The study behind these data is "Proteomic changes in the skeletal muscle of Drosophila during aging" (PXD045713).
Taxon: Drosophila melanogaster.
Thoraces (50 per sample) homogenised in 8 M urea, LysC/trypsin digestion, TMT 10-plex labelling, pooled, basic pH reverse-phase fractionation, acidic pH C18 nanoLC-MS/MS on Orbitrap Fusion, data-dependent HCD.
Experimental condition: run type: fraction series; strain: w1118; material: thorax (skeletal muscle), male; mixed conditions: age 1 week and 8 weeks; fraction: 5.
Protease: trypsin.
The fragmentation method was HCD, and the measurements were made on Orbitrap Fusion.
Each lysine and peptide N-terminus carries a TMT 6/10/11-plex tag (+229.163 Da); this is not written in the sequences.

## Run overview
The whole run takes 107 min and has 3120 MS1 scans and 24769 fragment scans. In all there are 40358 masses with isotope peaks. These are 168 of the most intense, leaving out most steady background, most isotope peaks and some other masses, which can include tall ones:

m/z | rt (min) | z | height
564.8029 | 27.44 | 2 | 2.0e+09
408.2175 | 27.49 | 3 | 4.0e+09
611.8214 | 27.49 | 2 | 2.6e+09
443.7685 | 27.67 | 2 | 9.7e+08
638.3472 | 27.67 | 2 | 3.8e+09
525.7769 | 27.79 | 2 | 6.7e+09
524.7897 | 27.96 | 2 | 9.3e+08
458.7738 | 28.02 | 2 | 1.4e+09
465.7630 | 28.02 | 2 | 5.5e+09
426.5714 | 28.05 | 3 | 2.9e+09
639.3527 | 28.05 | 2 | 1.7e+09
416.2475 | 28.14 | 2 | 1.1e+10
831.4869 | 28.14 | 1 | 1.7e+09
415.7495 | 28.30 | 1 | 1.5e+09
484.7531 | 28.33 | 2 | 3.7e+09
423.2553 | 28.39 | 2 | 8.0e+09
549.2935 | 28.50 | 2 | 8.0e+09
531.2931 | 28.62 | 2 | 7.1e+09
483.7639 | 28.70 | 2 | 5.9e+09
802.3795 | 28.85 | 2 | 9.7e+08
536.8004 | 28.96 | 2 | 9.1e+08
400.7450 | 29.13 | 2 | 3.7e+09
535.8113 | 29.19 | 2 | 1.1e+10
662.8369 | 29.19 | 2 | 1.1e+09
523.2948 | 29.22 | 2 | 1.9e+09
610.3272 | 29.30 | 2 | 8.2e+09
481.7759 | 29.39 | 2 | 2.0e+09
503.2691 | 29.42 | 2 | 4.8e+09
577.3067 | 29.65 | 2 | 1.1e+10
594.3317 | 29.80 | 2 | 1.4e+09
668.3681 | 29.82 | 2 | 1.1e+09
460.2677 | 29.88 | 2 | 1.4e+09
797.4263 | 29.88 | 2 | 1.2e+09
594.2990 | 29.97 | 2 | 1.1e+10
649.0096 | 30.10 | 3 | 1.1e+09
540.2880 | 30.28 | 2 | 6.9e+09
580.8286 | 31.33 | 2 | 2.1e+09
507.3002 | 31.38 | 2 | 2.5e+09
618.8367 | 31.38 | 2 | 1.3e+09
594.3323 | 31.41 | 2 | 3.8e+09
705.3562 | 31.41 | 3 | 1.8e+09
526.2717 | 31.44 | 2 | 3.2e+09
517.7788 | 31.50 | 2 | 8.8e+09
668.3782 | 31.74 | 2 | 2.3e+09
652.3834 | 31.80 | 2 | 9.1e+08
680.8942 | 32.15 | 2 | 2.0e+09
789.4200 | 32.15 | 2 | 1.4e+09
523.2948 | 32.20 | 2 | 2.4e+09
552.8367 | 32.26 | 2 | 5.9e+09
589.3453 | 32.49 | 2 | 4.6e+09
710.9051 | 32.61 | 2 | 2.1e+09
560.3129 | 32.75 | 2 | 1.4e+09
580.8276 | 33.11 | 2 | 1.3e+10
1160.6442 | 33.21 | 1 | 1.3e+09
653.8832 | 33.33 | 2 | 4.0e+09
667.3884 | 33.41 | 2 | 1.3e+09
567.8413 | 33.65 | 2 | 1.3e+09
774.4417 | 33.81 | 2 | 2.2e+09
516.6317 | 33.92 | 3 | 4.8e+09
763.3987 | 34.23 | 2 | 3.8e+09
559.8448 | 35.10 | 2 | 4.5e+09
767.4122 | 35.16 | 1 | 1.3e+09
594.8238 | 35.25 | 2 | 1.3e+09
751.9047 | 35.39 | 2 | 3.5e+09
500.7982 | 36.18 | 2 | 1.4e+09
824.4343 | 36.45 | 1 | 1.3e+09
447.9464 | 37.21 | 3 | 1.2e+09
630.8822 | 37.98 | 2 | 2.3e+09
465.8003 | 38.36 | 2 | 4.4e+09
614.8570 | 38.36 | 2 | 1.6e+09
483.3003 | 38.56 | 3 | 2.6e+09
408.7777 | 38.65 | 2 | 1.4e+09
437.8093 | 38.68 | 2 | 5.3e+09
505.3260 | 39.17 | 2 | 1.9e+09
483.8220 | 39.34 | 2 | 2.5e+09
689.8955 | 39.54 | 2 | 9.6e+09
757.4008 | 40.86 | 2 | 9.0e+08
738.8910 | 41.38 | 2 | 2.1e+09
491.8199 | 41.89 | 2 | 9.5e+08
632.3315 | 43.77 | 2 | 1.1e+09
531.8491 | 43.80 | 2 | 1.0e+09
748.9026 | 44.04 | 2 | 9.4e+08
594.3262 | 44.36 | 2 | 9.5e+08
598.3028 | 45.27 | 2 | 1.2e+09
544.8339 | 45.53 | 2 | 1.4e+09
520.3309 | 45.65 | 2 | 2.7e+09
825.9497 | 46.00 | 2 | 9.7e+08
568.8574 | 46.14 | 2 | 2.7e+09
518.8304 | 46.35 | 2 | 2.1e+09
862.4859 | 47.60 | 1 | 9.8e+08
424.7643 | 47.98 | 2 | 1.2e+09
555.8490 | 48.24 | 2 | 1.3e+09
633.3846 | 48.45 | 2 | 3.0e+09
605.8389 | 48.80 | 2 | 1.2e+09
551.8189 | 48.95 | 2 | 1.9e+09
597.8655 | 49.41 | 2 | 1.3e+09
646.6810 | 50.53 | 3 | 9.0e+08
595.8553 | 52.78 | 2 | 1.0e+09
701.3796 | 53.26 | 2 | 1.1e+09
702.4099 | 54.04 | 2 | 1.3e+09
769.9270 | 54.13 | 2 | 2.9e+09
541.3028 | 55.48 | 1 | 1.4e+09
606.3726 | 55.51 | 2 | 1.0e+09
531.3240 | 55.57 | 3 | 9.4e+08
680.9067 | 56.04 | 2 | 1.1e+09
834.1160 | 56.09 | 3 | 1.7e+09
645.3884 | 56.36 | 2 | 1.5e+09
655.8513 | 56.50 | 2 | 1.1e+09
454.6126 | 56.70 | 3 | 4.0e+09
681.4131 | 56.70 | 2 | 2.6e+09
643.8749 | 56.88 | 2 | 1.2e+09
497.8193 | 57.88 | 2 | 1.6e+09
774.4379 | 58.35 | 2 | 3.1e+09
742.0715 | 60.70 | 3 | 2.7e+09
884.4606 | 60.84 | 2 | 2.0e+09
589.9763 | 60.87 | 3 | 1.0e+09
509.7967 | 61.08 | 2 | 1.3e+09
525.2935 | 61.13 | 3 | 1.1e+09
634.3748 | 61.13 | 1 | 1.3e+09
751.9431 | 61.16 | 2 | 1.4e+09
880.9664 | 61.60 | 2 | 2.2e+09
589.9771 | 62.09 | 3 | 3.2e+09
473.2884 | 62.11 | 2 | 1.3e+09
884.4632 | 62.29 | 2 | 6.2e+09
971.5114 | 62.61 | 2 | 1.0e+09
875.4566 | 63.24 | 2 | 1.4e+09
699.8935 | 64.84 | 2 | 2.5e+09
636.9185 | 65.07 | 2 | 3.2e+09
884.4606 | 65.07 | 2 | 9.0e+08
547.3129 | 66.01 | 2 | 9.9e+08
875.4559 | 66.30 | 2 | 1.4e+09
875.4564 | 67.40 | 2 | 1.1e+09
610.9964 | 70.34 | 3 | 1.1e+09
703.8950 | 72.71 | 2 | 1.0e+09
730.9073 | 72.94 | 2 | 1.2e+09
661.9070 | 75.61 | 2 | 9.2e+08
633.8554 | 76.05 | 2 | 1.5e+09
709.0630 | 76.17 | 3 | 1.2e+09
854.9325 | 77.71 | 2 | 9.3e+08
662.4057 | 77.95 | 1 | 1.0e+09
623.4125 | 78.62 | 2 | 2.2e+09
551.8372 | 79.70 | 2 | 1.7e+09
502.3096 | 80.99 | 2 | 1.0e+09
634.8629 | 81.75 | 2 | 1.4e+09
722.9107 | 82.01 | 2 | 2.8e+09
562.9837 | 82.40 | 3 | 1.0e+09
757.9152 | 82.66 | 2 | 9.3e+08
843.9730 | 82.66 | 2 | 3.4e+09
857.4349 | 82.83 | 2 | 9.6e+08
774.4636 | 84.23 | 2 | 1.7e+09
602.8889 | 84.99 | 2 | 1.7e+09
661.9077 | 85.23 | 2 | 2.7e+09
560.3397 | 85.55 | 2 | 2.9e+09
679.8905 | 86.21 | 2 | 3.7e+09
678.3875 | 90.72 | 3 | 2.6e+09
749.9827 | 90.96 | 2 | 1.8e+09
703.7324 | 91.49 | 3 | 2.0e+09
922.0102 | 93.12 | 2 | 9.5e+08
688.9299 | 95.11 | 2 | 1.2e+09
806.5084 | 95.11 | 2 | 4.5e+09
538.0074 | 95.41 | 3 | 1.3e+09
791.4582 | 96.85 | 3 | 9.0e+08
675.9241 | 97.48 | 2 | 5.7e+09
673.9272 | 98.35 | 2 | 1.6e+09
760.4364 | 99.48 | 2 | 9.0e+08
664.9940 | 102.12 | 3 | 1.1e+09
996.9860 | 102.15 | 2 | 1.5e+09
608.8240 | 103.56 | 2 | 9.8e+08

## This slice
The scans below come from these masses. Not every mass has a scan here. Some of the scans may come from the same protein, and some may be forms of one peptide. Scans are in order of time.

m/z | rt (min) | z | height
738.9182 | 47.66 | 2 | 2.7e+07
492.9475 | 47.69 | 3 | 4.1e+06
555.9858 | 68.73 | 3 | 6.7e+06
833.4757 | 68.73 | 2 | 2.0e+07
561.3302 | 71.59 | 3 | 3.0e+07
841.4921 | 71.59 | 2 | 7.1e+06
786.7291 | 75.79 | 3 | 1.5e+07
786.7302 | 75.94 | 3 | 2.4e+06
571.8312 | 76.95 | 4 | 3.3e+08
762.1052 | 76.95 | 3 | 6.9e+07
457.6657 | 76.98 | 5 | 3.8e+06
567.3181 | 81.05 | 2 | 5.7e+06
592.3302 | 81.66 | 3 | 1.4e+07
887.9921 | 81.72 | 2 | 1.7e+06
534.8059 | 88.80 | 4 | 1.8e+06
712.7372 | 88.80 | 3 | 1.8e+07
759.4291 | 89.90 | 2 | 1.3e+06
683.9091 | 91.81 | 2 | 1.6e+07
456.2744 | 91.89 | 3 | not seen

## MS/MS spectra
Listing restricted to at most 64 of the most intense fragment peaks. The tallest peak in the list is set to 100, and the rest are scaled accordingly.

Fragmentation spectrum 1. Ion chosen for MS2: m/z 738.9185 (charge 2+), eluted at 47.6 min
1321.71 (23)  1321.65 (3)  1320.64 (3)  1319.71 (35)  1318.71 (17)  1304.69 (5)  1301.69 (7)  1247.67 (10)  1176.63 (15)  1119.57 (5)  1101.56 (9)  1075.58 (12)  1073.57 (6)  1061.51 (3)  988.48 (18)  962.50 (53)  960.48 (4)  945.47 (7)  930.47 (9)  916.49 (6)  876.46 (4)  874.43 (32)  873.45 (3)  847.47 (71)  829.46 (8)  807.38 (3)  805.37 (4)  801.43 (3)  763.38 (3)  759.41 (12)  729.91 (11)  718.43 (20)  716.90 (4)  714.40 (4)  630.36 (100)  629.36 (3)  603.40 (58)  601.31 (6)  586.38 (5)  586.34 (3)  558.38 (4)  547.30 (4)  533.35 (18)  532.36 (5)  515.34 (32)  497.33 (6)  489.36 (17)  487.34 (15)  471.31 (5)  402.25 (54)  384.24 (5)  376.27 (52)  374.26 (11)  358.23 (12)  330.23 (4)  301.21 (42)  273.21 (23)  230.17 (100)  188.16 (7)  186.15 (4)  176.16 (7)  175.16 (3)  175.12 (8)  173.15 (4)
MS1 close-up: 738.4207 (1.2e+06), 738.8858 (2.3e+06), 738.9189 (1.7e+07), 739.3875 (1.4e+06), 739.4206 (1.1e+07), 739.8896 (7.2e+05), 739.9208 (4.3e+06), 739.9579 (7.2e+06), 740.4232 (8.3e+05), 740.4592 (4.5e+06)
Interpretation: ATLDEDNLK (99%)
Source protein: Heat shock 70 kDa protein cognate 4 (Hsc70-4, P11147)
Peaks accounted for: 230.17 is whole tag | 273.21 is a1 | 301.21 is b1 | 374.26 is a2 | 376.27 is y1 | 384.24 is b2-18 | 402.25 is b2 | 487.34 is a3 | 489.36 is y2 | 497.33 is b3-18 | 515.34 is b3 | 586.38 is y3-17 | 603.40 is y3 | 630.36 is b4 | 718.43 is y4 | 729.91 is precursor-18^2 | 759.41 is b5 | 829.46 is y5-18 | 847.47 is y5 | 874.43 is b6 | 945.47 is y6-17 | 960.48 is a7 | 962.50 is y6 | 988.48 is b7 | 1073.57 is a8 | 1075.58 is y7 | 1101.56 is b8 | 1176.63 is y8
Likely co-fragmented peptide: QNELSEMQIR, charge 2, m/z 738.89; its peaks: 175.12 is y1 | 547.30 is y4 | 601.31 is b3 | 714.40 is b4 | 763.38 is y6 | 801.43 is b5 | 876.46 is y7 | 930.47 is b6 | 1061.51 is b7

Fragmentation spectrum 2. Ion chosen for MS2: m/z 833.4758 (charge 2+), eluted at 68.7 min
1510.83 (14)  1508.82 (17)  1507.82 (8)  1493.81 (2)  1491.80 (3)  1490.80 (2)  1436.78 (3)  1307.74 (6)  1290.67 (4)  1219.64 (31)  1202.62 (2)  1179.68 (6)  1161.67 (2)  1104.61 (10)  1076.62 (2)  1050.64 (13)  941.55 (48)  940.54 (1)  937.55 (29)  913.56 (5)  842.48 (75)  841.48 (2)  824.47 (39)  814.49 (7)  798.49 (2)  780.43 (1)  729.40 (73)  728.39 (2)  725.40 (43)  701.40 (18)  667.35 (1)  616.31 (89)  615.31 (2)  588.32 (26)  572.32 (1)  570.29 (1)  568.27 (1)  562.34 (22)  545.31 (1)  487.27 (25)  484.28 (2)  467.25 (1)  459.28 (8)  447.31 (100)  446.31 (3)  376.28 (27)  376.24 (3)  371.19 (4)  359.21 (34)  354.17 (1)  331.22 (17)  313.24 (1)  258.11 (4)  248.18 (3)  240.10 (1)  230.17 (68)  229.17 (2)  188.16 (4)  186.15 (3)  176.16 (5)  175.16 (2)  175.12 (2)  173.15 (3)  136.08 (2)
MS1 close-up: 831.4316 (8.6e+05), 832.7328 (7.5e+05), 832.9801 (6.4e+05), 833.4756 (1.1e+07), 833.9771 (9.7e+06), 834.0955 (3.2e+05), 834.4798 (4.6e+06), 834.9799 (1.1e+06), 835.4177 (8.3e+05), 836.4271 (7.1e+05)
Interpretation: EQEILVYDAK (99%)
Source protein: Protein hook (hook, Q24185)
Peaks accounted for: 136.08 is imm Y | 230.17 is whole tag | 240.10 is internal-QE-18 | 258.11 is internal-QE | 331.22 is a1 | 359.21 is b1 | 371.19 is internal-QEI | 376.28 is y1 | 447.31 is y2 | 459.28 is a2 | 484.28 is internal-QEIL | 487.27 is b2 | 545.31 is y3-17 | 562.34 is y3 | 588.32 is a3 | 616.31 is b3 | 701.40 is a4 | 725.40 is y4 | 729.40 is b4 | 814.49 is a5 | 824.47 is y5 | 842.48 is b5 | 913.56 is a6 | 937.55 is y6 | 941.55 is b6 | 1050.64 is y7 | 1076.62 is a7 | 1104.61 is b7 | 1161.67 is y8-18 | 1179.68 is y8 | 1202.62 is b8-17 | 1219.64 is b8 | 1290.67 is b9 | 1307.74 is y9

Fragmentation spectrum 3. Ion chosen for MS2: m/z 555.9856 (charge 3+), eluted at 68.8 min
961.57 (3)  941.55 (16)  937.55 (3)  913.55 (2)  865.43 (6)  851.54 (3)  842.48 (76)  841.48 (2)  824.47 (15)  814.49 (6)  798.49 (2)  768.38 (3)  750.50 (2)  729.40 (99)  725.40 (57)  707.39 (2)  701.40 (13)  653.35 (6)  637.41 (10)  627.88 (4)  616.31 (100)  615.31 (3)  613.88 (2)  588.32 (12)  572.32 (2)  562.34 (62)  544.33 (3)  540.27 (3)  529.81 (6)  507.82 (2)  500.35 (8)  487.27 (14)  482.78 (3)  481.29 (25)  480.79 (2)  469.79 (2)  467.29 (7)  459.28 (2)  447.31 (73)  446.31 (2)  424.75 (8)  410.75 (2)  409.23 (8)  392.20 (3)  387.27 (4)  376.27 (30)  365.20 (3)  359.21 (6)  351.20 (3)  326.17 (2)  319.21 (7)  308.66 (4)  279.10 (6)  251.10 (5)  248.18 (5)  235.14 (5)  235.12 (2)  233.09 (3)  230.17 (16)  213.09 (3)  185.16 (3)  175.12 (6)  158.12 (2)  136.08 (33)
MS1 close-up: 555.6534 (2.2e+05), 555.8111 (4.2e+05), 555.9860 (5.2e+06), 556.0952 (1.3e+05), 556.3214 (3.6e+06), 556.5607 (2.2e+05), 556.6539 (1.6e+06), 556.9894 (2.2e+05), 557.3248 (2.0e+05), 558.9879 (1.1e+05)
The same neutral mass as scan 2, in a different charge state and at about the same time. Recurring here: scan 2's b5, b6, y1, y2, y3, y4, y5 and y6.
Interpretation: EQEILVYDAK (99%)
Source protein: Protein hook (hook, Q24185)
Peaks accounted for: 136.08 is imm Y | 230.17 is whole tag | 251.10 is internal-YD-28 | 279.10 is internal-YD | 359.21 is b1 | 376.27 is y1 | 447.31 is y2 | 459.28 is a2 | 487.27 is b2 | 544.33 is y3-18 | 562.34 is y3 | 588.32 is a3 | 616.31 is b3 | 701.40 is a4 | 707.39 is y4-18 | 725.40 is y4 | 729.40 is b4 | 814.49 is a5 | 824.47 is y5 | 842.48 is b5 | 913.55 is a6 | 937.55 is y6 | 941.55 is b6

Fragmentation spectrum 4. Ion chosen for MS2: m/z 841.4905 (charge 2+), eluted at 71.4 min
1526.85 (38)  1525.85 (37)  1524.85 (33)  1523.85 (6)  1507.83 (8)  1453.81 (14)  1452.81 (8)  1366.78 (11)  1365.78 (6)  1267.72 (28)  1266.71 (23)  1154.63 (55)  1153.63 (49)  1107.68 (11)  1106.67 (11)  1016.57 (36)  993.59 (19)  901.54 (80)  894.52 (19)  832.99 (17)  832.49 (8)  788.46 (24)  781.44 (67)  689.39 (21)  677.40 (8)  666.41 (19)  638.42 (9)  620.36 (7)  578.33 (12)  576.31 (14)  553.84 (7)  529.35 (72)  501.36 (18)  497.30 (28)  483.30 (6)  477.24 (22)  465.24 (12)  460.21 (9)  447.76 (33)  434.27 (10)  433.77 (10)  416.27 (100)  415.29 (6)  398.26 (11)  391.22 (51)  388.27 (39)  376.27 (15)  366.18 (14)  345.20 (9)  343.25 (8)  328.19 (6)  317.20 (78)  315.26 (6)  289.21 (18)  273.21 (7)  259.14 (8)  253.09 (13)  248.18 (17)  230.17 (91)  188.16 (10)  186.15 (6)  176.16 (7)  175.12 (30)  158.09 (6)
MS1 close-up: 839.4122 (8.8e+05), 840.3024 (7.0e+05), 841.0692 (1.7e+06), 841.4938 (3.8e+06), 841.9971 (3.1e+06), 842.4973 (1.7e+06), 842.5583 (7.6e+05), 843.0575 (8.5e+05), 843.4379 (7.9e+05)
Interpretation: SVIHDIVLVGGSTR (99%)
Source protein: Heat shock 70 kDa protein cognate 4 (Hsc70-4, P11147)
Peaks accounted for: 158.09 is y1-17 | 175.12 is y1 | 230.17 is whole tag | 253.09 is internal-HD | 259.14 is y2-17 | 289.21 is a1 | 317.20 is b1 | 328.19 is internal-DIV | 345.20 is y7^2 | 366.18 is internal-IHD | 388.27 is a2 | 398.26 is b2-18 | 416.27 is b2 | 460.21 is y5-17 | 465.24 is internal-VIHD | 477.24 is y5 | 497.30 is b7^2 | 501.36 is a3 | 529.35 is b3 | 553.84 is b8^2 | 576.31 is y6 | 638.42 is a4 | 666.41 is b4 | 689.39 is y7 | 781.44 is b5 | 788.46 is y8 | 832.49 is precursor-18^2 | 894.52 is b6 | 901.54 is y9 | 993.59 is b7 | 1016.57 is y10 | 1106.67 is b8 | 1107.68 is b8 13C | 1153.63 is y11 | 1154.63 is y11 13C | 1266.71 is y12 | 1267.72 is y12 13C | 1365.78 is y13

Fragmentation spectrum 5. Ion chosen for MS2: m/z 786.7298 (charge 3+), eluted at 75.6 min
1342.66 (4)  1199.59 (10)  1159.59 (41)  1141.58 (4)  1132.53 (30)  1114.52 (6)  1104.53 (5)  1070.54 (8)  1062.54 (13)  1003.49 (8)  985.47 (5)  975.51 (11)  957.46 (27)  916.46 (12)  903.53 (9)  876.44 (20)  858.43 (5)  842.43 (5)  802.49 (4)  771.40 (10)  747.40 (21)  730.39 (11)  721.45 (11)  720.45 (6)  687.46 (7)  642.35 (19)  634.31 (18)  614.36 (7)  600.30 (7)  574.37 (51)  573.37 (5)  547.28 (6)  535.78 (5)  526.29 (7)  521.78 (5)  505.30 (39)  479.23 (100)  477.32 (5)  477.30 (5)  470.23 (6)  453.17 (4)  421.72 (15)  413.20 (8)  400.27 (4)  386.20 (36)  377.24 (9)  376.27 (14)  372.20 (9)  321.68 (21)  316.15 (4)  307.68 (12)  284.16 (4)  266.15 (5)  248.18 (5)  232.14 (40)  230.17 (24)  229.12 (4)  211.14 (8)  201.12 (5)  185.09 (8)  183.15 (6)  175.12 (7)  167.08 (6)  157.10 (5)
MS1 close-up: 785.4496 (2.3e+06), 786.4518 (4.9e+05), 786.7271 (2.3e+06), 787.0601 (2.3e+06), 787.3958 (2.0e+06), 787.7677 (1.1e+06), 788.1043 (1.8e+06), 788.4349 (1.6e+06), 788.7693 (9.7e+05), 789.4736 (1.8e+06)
Interpretation: FQHEADLEPSVELSSLDGR (99%)
Source protein: Houki (Hou, Q9VWS1)
Peaks accounted for: 157.10 is internal-PS-28 | 167.08 is internal-PS-18 | 175.12 is y1 | 185.09 is internal-PS | 201.12 is internal-LS | 229.12 is internal-DL | 230.17 is whole tag | 232.14 is y2 | 266.15 is internal-PSV-18 | 284.16 is internal-PSV | 316.15 is internal-SVE | 321.68 is b3^2 | 377.24 is b1 | 386.20 is b4^2 | 413.20 is internal-EPSV | 421.72 is b5^2 | 453.17 is internal-HEAD | 470.23 is b6-18^2 | 477.30 is a2 | 479.23 is b6^2 | 505.30 is b2 | 526.29 is internal-PSVEL | 535.78 is b7^2 | 547.28 is y5 | 600.30 is b8^2 | 614.36 is a3 | 634.31 is y6 | 642.35 is b3 | 747.40 is y7 | 771.40 is b4 | 842.43 is b5 | 858.43 is y8-18 | 876.44 is y8 | 957.46 is b6 | 975.51 is y9 | 1062.54 is y10 | 1070.54 is b7 | 1141.58 is y11-18 | 1159.59 is y11 | 1199.59 is b8

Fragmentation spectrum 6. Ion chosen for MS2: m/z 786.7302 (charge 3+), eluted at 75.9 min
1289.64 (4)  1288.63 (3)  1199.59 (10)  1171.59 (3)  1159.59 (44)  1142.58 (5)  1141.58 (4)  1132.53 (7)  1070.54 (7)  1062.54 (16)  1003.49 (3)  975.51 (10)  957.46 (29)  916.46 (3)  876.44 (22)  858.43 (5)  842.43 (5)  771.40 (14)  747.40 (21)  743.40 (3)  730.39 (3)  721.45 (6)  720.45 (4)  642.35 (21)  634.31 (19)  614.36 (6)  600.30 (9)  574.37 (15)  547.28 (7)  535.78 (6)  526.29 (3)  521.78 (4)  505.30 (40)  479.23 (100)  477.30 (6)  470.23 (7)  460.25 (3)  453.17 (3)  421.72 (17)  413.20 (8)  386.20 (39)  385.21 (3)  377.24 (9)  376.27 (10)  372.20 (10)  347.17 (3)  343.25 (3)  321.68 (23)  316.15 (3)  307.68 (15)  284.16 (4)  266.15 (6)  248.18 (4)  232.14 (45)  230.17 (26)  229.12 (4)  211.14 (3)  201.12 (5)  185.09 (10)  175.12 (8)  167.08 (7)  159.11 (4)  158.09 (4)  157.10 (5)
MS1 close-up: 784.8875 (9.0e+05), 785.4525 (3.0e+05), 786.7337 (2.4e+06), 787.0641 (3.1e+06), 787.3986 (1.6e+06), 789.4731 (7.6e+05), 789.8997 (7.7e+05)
Same precursor as scan 5 and at about the same time. Shared peaks include scan 5's y2, y5, y6, y7, y8, y9, y10 and y11.
Interpretation: FQHEADLEPSVELSSLDGR (99%)
Source protein: Houki (Hou, Q9VWS1)
Peaks accounted for: 157.10 is internal-PS-28 | 158.09 is y1-17 | 167.08 is internal-PS-18 | 175.12 is y1 | 185.09 is internal-PS | 201.12 is internal-LS | 229.12 is internal-DL | 230.17 is whole tag | 232.14 is y2 | 266.15 is internal-PSV-18 | 284.16 is internal-PSV | 316.15 is internal-SVE | 321.68 is b3^2 | 347.17 is y3 | 377.24 is b1 | 386.20 is b4^2 | 413.20 is internal-EPSV | 421.72 is b5^2 | 453.17 is internal-HEAD | 460.25 is y4 | 470.23 is b6-18^2 | 477.30 is a2 | 479.23 is b6^2 | 505.30 is b2 | 526.29 is internal-PSVEL | 535.78 is b7^2 | 547.28 is y5 | 600.30 is b8^2 | 614.36 is a3 | 634.31 is y6 | 642.35 is b3 | 743.40 is a4 | 747.40 is y7 | 771.40 is b4 | 842.43 is b5 | 858.43 is y8-18 | 876.44 is y8 | 957.46 is b6 | 975.51 is y9 | 1062.54 is y10 | 1070.54 is b7 | 1141.58 is y11-18 | 1142.58 is y11-18 13C | 1159.59 is y11 | 1171.59 is a8 | 1199.59 is b8 | 1288.63 is y12 | 1289.64 is y12 13C

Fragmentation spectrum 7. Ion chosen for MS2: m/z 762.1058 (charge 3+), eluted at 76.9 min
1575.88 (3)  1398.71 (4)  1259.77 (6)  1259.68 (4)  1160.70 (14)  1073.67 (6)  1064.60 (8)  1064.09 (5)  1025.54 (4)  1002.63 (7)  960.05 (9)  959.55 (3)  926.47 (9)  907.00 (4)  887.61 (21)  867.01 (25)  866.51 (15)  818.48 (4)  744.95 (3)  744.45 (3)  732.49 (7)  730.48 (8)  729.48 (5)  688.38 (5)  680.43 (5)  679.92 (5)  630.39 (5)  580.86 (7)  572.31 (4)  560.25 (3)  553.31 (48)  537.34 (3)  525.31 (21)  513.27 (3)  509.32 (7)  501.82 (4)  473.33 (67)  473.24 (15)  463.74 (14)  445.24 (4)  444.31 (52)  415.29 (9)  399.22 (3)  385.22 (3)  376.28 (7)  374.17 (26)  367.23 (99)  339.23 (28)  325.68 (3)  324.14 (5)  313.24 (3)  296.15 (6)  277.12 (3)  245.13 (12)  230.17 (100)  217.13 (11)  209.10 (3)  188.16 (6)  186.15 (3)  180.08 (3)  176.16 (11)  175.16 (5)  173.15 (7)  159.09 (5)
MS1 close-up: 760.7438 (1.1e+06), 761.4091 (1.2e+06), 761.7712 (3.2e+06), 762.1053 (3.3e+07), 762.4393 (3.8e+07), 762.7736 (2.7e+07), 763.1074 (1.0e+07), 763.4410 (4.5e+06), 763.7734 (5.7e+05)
Interpretation: HWPFEVVSADGKPK (99%)
Source protein: Heat shock 70 kDa protein cognate 4 (Hsc70-4, P11147)
Peaks accounted for: 159.09 is imm W | 217.13 is internal-PF-28 | 230.17 is whole tag | 245.13 is internal-PF | 277.12 is internal-FE | 325.68 is b3^2 | 339.23 is a1 | 367.23 is b1 | 374.17 is internal-PFE | 376.28 is y1 | 399.22 is b4^2 | 415.29 is internal-GK | 444.31 is y4^2 | 463.74 is b5^2 | 473.24 is internal-PFEV | 473.33 is y2 | 501.82 is y5^2 | 513.27 is b6^2 | 525.31 is a2 | 537.34 is y6^2 | 553.31 is b2 | 560.25 is internal-WPFE | 572.31 is internal-PFEVV | 580.86 is y7^2 | 630.39 is y8^2 | 679.92 is y9^2 | 680.43 is y9^2 13C | 744.45 is y10^2 | 744.95 is y10^2 13C | 866.51 is y12^2 | 867.01 is y12^2 13C | 887.61 is y4 | 926.47 is b5 | 959.55 is y13^2 | 1002.63 is y5 | 1025.54 is b6 | 1073.67 is y6 | 1160.70 is y7 | 1259.77 is y8

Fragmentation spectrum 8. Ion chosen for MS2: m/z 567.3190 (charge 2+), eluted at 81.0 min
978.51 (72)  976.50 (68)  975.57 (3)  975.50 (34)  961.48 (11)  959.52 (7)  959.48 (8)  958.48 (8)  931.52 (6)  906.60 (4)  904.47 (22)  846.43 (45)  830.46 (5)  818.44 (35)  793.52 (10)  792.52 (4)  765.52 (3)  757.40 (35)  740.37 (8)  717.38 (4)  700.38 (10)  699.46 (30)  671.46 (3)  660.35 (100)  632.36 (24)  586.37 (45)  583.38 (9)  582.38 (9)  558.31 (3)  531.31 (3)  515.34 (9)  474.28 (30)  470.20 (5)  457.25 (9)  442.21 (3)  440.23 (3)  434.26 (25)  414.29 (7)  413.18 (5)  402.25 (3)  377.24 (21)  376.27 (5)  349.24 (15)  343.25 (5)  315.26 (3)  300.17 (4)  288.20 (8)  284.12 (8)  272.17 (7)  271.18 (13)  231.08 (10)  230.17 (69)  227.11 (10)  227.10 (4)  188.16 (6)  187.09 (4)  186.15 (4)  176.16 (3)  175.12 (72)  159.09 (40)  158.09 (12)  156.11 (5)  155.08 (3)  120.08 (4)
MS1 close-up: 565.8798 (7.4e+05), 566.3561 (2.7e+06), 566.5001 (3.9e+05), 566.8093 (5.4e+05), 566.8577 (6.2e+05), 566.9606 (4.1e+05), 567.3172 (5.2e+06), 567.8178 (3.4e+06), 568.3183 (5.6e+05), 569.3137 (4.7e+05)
Interpretation: FGPEWLR (99%)
Source protein: GIGYF family protein Gyf (Gyf, Q7KQM6)
Peaks accounted for: 120.08 is imm F | 155.08 is internal-GP | 158.09 is y1-17 | 159.09 is imm W | 175.12 is y1 | 227.10 is internal-PE | 230.17 is whole tag | 271.18 is y2-17 | 272.17 is internal-WL-28 | 284.12 is internal-GPE | 288.20 is y2 | 300.17 is internal-WL | 349.24 is a1 | 377.24 is b1 | 413.18 is internal-PEW | 434.26 is b2 | 457.25 is y3-17 | 470.20 is internal-GPEW | 474.28 is y3 | 531.31 is b3 | 558.31 is precursor-18^2 | 632.36 is a4 | 660.35 is b4 | 700.38 is y5 | 740.37 is y6-17 | 757.40 is y6 | 818.44 is a5 | 846.43 is b5 | 931.52 is a6 | 959.52 is b6

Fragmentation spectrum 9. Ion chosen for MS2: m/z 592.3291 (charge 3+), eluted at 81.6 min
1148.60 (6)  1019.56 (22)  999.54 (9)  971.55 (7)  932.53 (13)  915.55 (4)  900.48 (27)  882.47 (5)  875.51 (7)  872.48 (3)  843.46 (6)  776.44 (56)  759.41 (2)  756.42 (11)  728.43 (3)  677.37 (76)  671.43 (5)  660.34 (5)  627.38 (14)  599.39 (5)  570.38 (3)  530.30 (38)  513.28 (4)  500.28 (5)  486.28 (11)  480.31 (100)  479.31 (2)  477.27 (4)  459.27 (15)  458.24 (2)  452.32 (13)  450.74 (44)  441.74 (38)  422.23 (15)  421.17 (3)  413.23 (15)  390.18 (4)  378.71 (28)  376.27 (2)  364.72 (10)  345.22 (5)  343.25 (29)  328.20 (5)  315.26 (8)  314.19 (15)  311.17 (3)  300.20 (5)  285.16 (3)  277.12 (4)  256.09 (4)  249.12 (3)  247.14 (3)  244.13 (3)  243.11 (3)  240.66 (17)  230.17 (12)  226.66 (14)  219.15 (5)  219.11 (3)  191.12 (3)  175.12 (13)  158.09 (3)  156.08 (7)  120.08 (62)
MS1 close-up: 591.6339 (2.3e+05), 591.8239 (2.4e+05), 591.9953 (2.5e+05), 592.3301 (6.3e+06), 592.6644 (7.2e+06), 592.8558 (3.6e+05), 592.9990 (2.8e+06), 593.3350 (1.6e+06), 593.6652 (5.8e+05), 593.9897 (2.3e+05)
Interpretation: LHFESGVVFANGIR (99%)
Source protein: RE21095p (GstE6, Q7JZM3)
Peaks accounted for: 120.08 is imm F | 158.09 is y1-17 | 175.12 is y1 | 191.12 is internal-FA-28 | 219.11 is internal-FA | 219.15 is internal-VF-28 | 230.17 is whole tag | 240.66 is b2^2 | 243.11 is internal-ANG | 244.13 is internal-SGV | 247.14 is internal-VF | 249.12 is internal-FE-28 | 277.12 is internal-FE | 285.16 is internal-NGI | 314.19 is b3^2 | 315.26 is a1 | 328.20 is y3-17 | 343.25 is b1 | 345.22 is y3 | 378.71 is b4^2 | 390.18 is internal-FANG | 413.23 is b5-18^2 | 421.17 is internal-FESG | 422.23 is b5^2 | 441.74 is b6-18^2 | 450.74 is b6^2 | 452.32 is a2 | 459.27 is y4 | 480.31 is b2 | 500.28 is b7^2 | 513.28 is y5-17 | 530.30 is y5 | 599.39 is a3 | 627.38 is b3 | 660.34 is y6-17 | 677.37 is y6 | 728.43 is a4 | 756.42 is b4 | 759.41 is y7-17 | 776.44 is y7 | 843.46 is b5 | 872.48 is a6 | 875.51 is y8 | 882.47 is b6-18 | 900.48 is b6 | 932.53 is y9 | 971.55 is a7 | 999.54 is b7 | 1019.56 is y10 | 1148.60 is y11

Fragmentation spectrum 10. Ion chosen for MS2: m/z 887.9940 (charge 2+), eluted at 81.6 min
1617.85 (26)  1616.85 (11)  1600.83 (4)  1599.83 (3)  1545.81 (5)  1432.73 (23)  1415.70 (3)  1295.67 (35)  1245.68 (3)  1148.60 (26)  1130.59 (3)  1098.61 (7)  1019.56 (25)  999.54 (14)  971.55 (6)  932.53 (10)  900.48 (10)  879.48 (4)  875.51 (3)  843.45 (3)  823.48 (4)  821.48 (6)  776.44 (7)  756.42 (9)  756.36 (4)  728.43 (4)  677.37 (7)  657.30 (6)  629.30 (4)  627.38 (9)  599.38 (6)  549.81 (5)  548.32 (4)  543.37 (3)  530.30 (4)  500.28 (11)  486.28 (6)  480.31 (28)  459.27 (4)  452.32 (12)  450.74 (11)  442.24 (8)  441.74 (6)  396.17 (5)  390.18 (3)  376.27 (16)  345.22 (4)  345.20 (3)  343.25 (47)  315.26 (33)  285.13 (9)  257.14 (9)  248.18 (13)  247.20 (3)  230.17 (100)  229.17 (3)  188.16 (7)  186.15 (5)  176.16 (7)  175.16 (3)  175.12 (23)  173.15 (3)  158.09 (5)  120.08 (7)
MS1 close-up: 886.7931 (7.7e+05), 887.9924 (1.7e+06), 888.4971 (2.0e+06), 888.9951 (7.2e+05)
Same neutral mass as scan 9, at another charge and at about the same time. The peaks in common include that scan's y4, y5, y6, y7, y8, y9, y10 and y11.
Interpretation: LHFESGVVFANGIR (99%)
Source protein: RE21095p (GstE6, Q7JZM3)
Peaks accounted for: 120.08 is imm F | 158.09 is y1-17 | 175.12 is y1 | 230.17 is whole tag | 257.14 is internal-HF-28 | 285.13 is internal-HF | 315.26 is a1 | 343.25 is b1 | 345.22 is y3 | 390.18 is internal-FANG | 442.24 is y4-17 | 452.32 is a2 | 459.27 is y4 | 480.31 is b2 | 500.28 is b7^2 | 530.30 is y5 | 549.81 is b8^2 | 599.38 is a3 | 627.38 is b3 | 677.37 is y6 | 728.43 is a4 | 756.42 is b4 | 776.44 is y7 | 843.45 is b5 | 875.51 is y8 | 879.48 is precursor-17^2 | 900.48 is b6 | 932.53 is y9 | 971.55 is a7 | 999.54 is b7 | 1019.56 is y10 | 1098.61 is b8 | 1130.59 is y11-18 | 1148.60 is y11 | 1245.68 is b9 | 1295.67 is y12 | 1415.70 is y13-17 | 1432.73 is y13

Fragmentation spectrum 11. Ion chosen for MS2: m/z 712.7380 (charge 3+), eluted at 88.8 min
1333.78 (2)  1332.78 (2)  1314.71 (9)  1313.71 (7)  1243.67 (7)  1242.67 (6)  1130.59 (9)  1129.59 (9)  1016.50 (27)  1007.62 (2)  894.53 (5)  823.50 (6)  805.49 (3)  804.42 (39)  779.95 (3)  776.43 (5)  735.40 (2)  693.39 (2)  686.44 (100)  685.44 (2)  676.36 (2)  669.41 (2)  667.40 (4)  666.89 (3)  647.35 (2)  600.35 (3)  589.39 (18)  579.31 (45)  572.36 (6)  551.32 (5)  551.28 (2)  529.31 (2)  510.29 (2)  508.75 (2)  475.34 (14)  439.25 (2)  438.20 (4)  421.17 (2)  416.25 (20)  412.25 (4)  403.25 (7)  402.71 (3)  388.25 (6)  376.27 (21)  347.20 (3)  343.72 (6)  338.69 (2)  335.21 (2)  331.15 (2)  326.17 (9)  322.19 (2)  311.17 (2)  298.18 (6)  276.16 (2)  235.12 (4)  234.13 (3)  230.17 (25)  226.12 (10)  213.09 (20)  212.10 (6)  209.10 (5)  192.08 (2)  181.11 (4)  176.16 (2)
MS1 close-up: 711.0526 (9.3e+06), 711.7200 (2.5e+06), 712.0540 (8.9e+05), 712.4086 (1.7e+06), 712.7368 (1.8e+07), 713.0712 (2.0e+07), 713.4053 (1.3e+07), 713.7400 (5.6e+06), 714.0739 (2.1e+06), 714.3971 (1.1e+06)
Interpretation: WYPQPDILAHPNVK (99%)
Source protein: UDP-glucuronosyltransferase (Ugt86Dd-RB, C6TP53)
Peaks accounted for: 181.11 is internal-AH-28 | 209.10 is internal-AH | 212.10 is internal-PN | 213.09 is internal-PD | 226.12 is internal-PQ | 230.17 is whole tag | 235.12 is internal-HP | 311.17 is internal-PNV | 322.19 is internal-LAH | 326.17 is internal-PDI | 335.21 is y4-17^2 | 343.72 is y4^2 | 376.27 is y1 | 388.25 is a1 | 412.25 is y5^2 | 416.25 is b1 | 438.20 is internal-PQPD | 439.25 is y6-17^2 | 475.34 is y2 | 510.29 is internal-PDILA | 551.28 is internal-PQPDI | 551.32 is a2 | 572.36 is y3-17 | 579.31 is b2 | 589.39 is y3 | 647.35 is internal-PDILAH | 666.89 is y10^2 | 667.40 is y10^2 13C | 669.41 is y4-17 | 676.36 is b3 | 686.44 is y4 | 776.43 is a4 | 804.42 is b4 | 823.50 is y5 | 894.53 is y6 | 1007.62 is y7 | 1016.50 is b6 | 1129.59 is b7 | 1130.59 is b7 13C | 1242.67 is b8 | 1243.67 is b8 13C | 1313.71 is b9 | 1314.71 is b9 13C | 1332.78 is y10 | 1333.78 is y10 13C

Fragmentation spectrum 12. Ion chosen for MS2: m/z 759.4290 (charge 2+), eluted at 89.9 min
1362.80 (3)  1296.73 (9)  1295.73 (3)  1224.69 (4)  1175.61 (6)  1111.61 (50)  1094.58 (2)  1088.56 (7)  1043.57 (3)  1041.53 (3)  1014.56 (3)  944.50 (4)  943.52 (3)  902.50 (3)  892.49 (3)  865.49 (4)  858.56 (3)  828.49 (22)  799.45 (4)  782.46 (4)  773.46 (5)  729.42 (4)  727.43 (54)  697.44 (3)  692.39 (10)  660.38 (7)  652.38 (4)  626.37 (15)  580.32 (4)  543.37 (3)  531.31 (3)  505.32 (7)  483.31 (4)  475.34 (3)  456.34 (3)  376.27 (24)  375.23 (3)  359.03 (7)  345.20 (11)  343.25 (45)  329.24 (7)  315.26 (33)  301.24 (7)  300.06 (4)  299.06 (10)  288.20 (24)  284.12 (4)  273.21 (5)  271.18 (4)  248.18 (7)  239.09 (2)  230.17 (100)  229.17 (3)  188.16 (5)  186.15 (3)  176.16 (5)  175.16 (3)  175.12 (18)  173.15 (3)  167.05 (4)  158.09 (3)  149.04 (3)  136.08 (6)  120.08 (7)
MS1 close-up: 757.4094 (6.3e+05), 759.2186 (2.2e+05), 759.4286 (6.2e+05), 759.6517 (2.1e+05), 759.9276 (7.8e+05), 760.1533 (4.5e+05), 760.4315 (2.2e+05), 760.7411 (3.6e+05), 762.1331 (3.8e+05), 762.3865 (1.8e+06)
Interpretation: LPADVGM(ox)LTSLR (99%)
Source protein: poly(A)-specific ribonuclease (twin, Q8IMX1)
Peaks accounted for: 158.09 is y1-17 | 175.12 is y1 | 230.17 is whole tag | 271.18 is y2-17 | 284.12 is internal-PAD | 288.20 is y2 | 315.26 is a1 | 343.25 is b1 | 375.23 is y3 | 626.37 is b4 | 727.43 is precursor-64^2 | 729.42 is y7-64 | 782.46 is b6 | 828.49 is y8-64 | 865.49 is b7-64 | 892.49 is y8 | 943.52 is y9-64 | 1014.56 is y10-64 | 1111.61 is y11-64 | 1175.61 is y11

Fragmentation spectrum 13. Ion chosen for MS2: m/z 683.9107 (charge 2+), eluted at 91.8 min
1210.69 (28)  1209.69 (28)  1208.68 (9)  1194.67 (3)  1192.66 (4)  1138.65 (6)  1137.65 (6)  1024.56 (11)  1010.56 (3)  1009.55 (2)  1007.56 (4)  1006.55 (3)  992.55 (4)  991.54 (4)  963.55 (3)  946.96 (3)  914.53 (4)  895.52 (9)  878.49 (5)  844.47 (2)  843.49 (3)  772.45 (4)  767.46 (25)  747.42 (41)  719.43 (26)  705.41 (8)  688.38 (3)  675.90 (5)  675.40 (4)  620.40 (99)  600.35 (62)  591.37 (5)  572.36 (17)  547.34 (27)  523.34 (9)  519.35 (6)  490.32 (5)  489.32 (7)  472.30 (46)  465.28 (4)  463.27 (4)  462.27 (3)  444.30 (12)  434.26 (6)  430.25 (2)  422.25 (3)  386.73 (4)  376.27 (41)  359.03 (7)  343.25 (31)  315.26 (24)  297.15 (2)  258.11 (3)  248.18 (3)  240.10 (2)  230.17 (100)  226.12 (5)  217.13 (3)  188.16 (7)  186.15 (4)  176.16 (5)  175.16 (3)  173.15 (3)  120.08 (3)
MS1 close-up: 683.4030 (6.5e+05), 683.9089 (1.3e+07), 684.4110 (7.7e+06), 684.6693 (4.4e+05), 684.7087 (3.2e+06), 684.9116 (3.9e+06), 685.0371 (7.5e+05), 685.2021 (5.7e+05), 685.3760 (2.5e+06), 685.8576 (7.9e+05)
Interpretation: LEQFPFK (99%)
Source protein: Houki (Hou, Q9VWS1)
Peaks accounted for: 120.08 is imm F | 230.17 is whole tag | 240.10 is internal-EQ-18 | 258.11 is internal-EQ | 315.26 is a1 | 343.25 is b1 | 376.27 is y1 | 444.30 is a2 | 472.30 is b2 | 523.34 is y2 | 572.36 is a3 | 600.35 is b3 | 620.40 is y3 | 675.40 is precursor-17^2 | 675.90 is precursor-17^2 13C | 719.43 is a4 | 747.42 is b4 | 767.46 is y4 | 844.47 is b5 | 878.49 is y5-17 | 895.52 is y5 | 963.55 is a6 | 991.54 is b6 | 992.55 is b6 13C | 1006.55 is y6-18 | 1007.56 is y6-18 13C | 1024.56 is y6

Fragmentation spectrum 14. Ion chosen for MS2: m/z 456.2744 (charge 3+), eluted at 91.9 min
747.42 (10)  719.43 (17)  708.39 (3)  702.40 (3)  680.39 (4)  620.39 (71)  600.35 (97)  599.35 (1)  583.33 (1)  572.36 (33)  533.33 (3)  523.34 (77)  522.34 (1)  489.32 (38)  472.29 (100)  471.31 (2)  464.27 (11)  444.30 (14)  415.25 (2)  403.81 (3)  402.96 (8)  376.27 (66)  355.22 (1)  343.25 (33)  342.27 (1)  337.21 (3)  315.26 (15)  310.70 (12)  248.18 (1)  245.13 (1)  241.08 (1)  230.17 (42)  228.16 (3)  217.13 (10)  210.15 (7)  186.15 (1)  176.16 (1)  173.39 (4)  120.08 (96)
The same neutral mass as scan 13, in a different charge state and at about the same time. Shared peaks include that scan's b1, b2, b3, b4, y1, y2 and y3.
Interpretation: LEQFPFK (98%)
Source protein: Houki (Hou, Q9VWS1)
Peaks accounted for: 120.08 is imm F | 217.13 is internal-FP-28 | 230.17 is whole tag | 245.13 is internal-FP | 310.70 is y3^2 | 315.26 is a1 | 343.25 is b1 | 376.27 is y1 | 444.30 is a2 | 472.29 is b2 | 523.34 is y2 | 572.36 is a3 | 583.33 is b3-17 | 600.35 is b3 | 620.39 is y3 | 719.43 is a4 | 747.42 is b4

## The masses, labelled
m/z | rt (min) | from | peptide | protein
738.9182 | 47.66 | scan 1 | ATLDEDNLK | Hsc70-4
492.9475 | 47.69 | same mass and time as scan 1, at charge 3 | ATLDEDNLK | Hsc70-4
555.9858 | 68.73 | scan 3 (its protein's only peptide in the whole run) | EQEILVYDAK | hook (rests on one peptide)
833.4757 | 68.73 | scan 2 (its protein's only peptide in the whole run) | EQEILVYDAK | hook (rests on one peptide)
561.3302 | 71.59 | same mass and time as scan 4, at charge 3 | SVIHDIVLVGGSTR | Hsc70-4
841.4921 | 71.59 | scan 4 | SVIHDIVLVGGSTR | Hsc70-4
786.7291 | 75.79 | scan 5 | FQHEADLEPSVELSSLDGR | Hou
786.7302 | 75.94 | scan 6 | FQHEADLEPSVELSSLDGR | Hou
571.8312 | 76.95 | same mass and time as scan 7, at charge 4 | HWPFEVVSADGKPK | Hsc70-4
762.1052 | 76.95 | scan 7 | HWPFEVVSADGKPK | Hsc70-4
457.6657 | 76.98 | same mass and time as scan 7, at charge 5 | HWPFEVVSADGKPK | Hsc70-4
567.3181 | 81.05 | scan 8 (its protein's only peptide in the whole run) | FGPEWLR | Gyf (rests on one peptide)
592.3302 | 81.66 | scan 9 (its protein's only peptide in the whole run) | LHFESGVVFANGIR | GstE6 (rests on one peptide)
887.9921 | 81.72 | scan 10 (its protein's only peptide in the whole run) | LHFESGVVFANGIR | GstE6 (rests on one peptide)
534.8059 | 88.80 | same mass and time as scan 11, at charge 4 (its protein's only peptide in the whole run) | WYPQPDILAHPNVK | Ugt86Dd-RB (rests on one peptide)
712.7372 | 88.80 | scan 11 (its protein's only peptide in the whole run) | WYPQPDILAHPNVK | Ugt86Dd-RB (rests on one peptide)
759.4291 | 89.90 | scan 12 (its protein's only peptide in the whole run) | LPADVGM(ox)LTSLR | twin (rests on one peptide)
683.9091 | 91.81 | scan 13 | LEQFPFK | Hou
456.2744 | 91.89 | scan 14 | LEQFPFK | Hou

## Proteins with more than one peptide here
- Scans 1, 4 and 7: 3 peptides of Heat shock 70 kDa protein cognate 4 (Hsc70-4, P11147). These scans cover residues 89-102, 329-342 and 551-559 of its 651 residues.
- Scans 5, 6, 13 and 14: 2 peptides of Houki (Hou, Q9VWS1). These scans cover residues 19-25 and 49-67 of its 225 residues.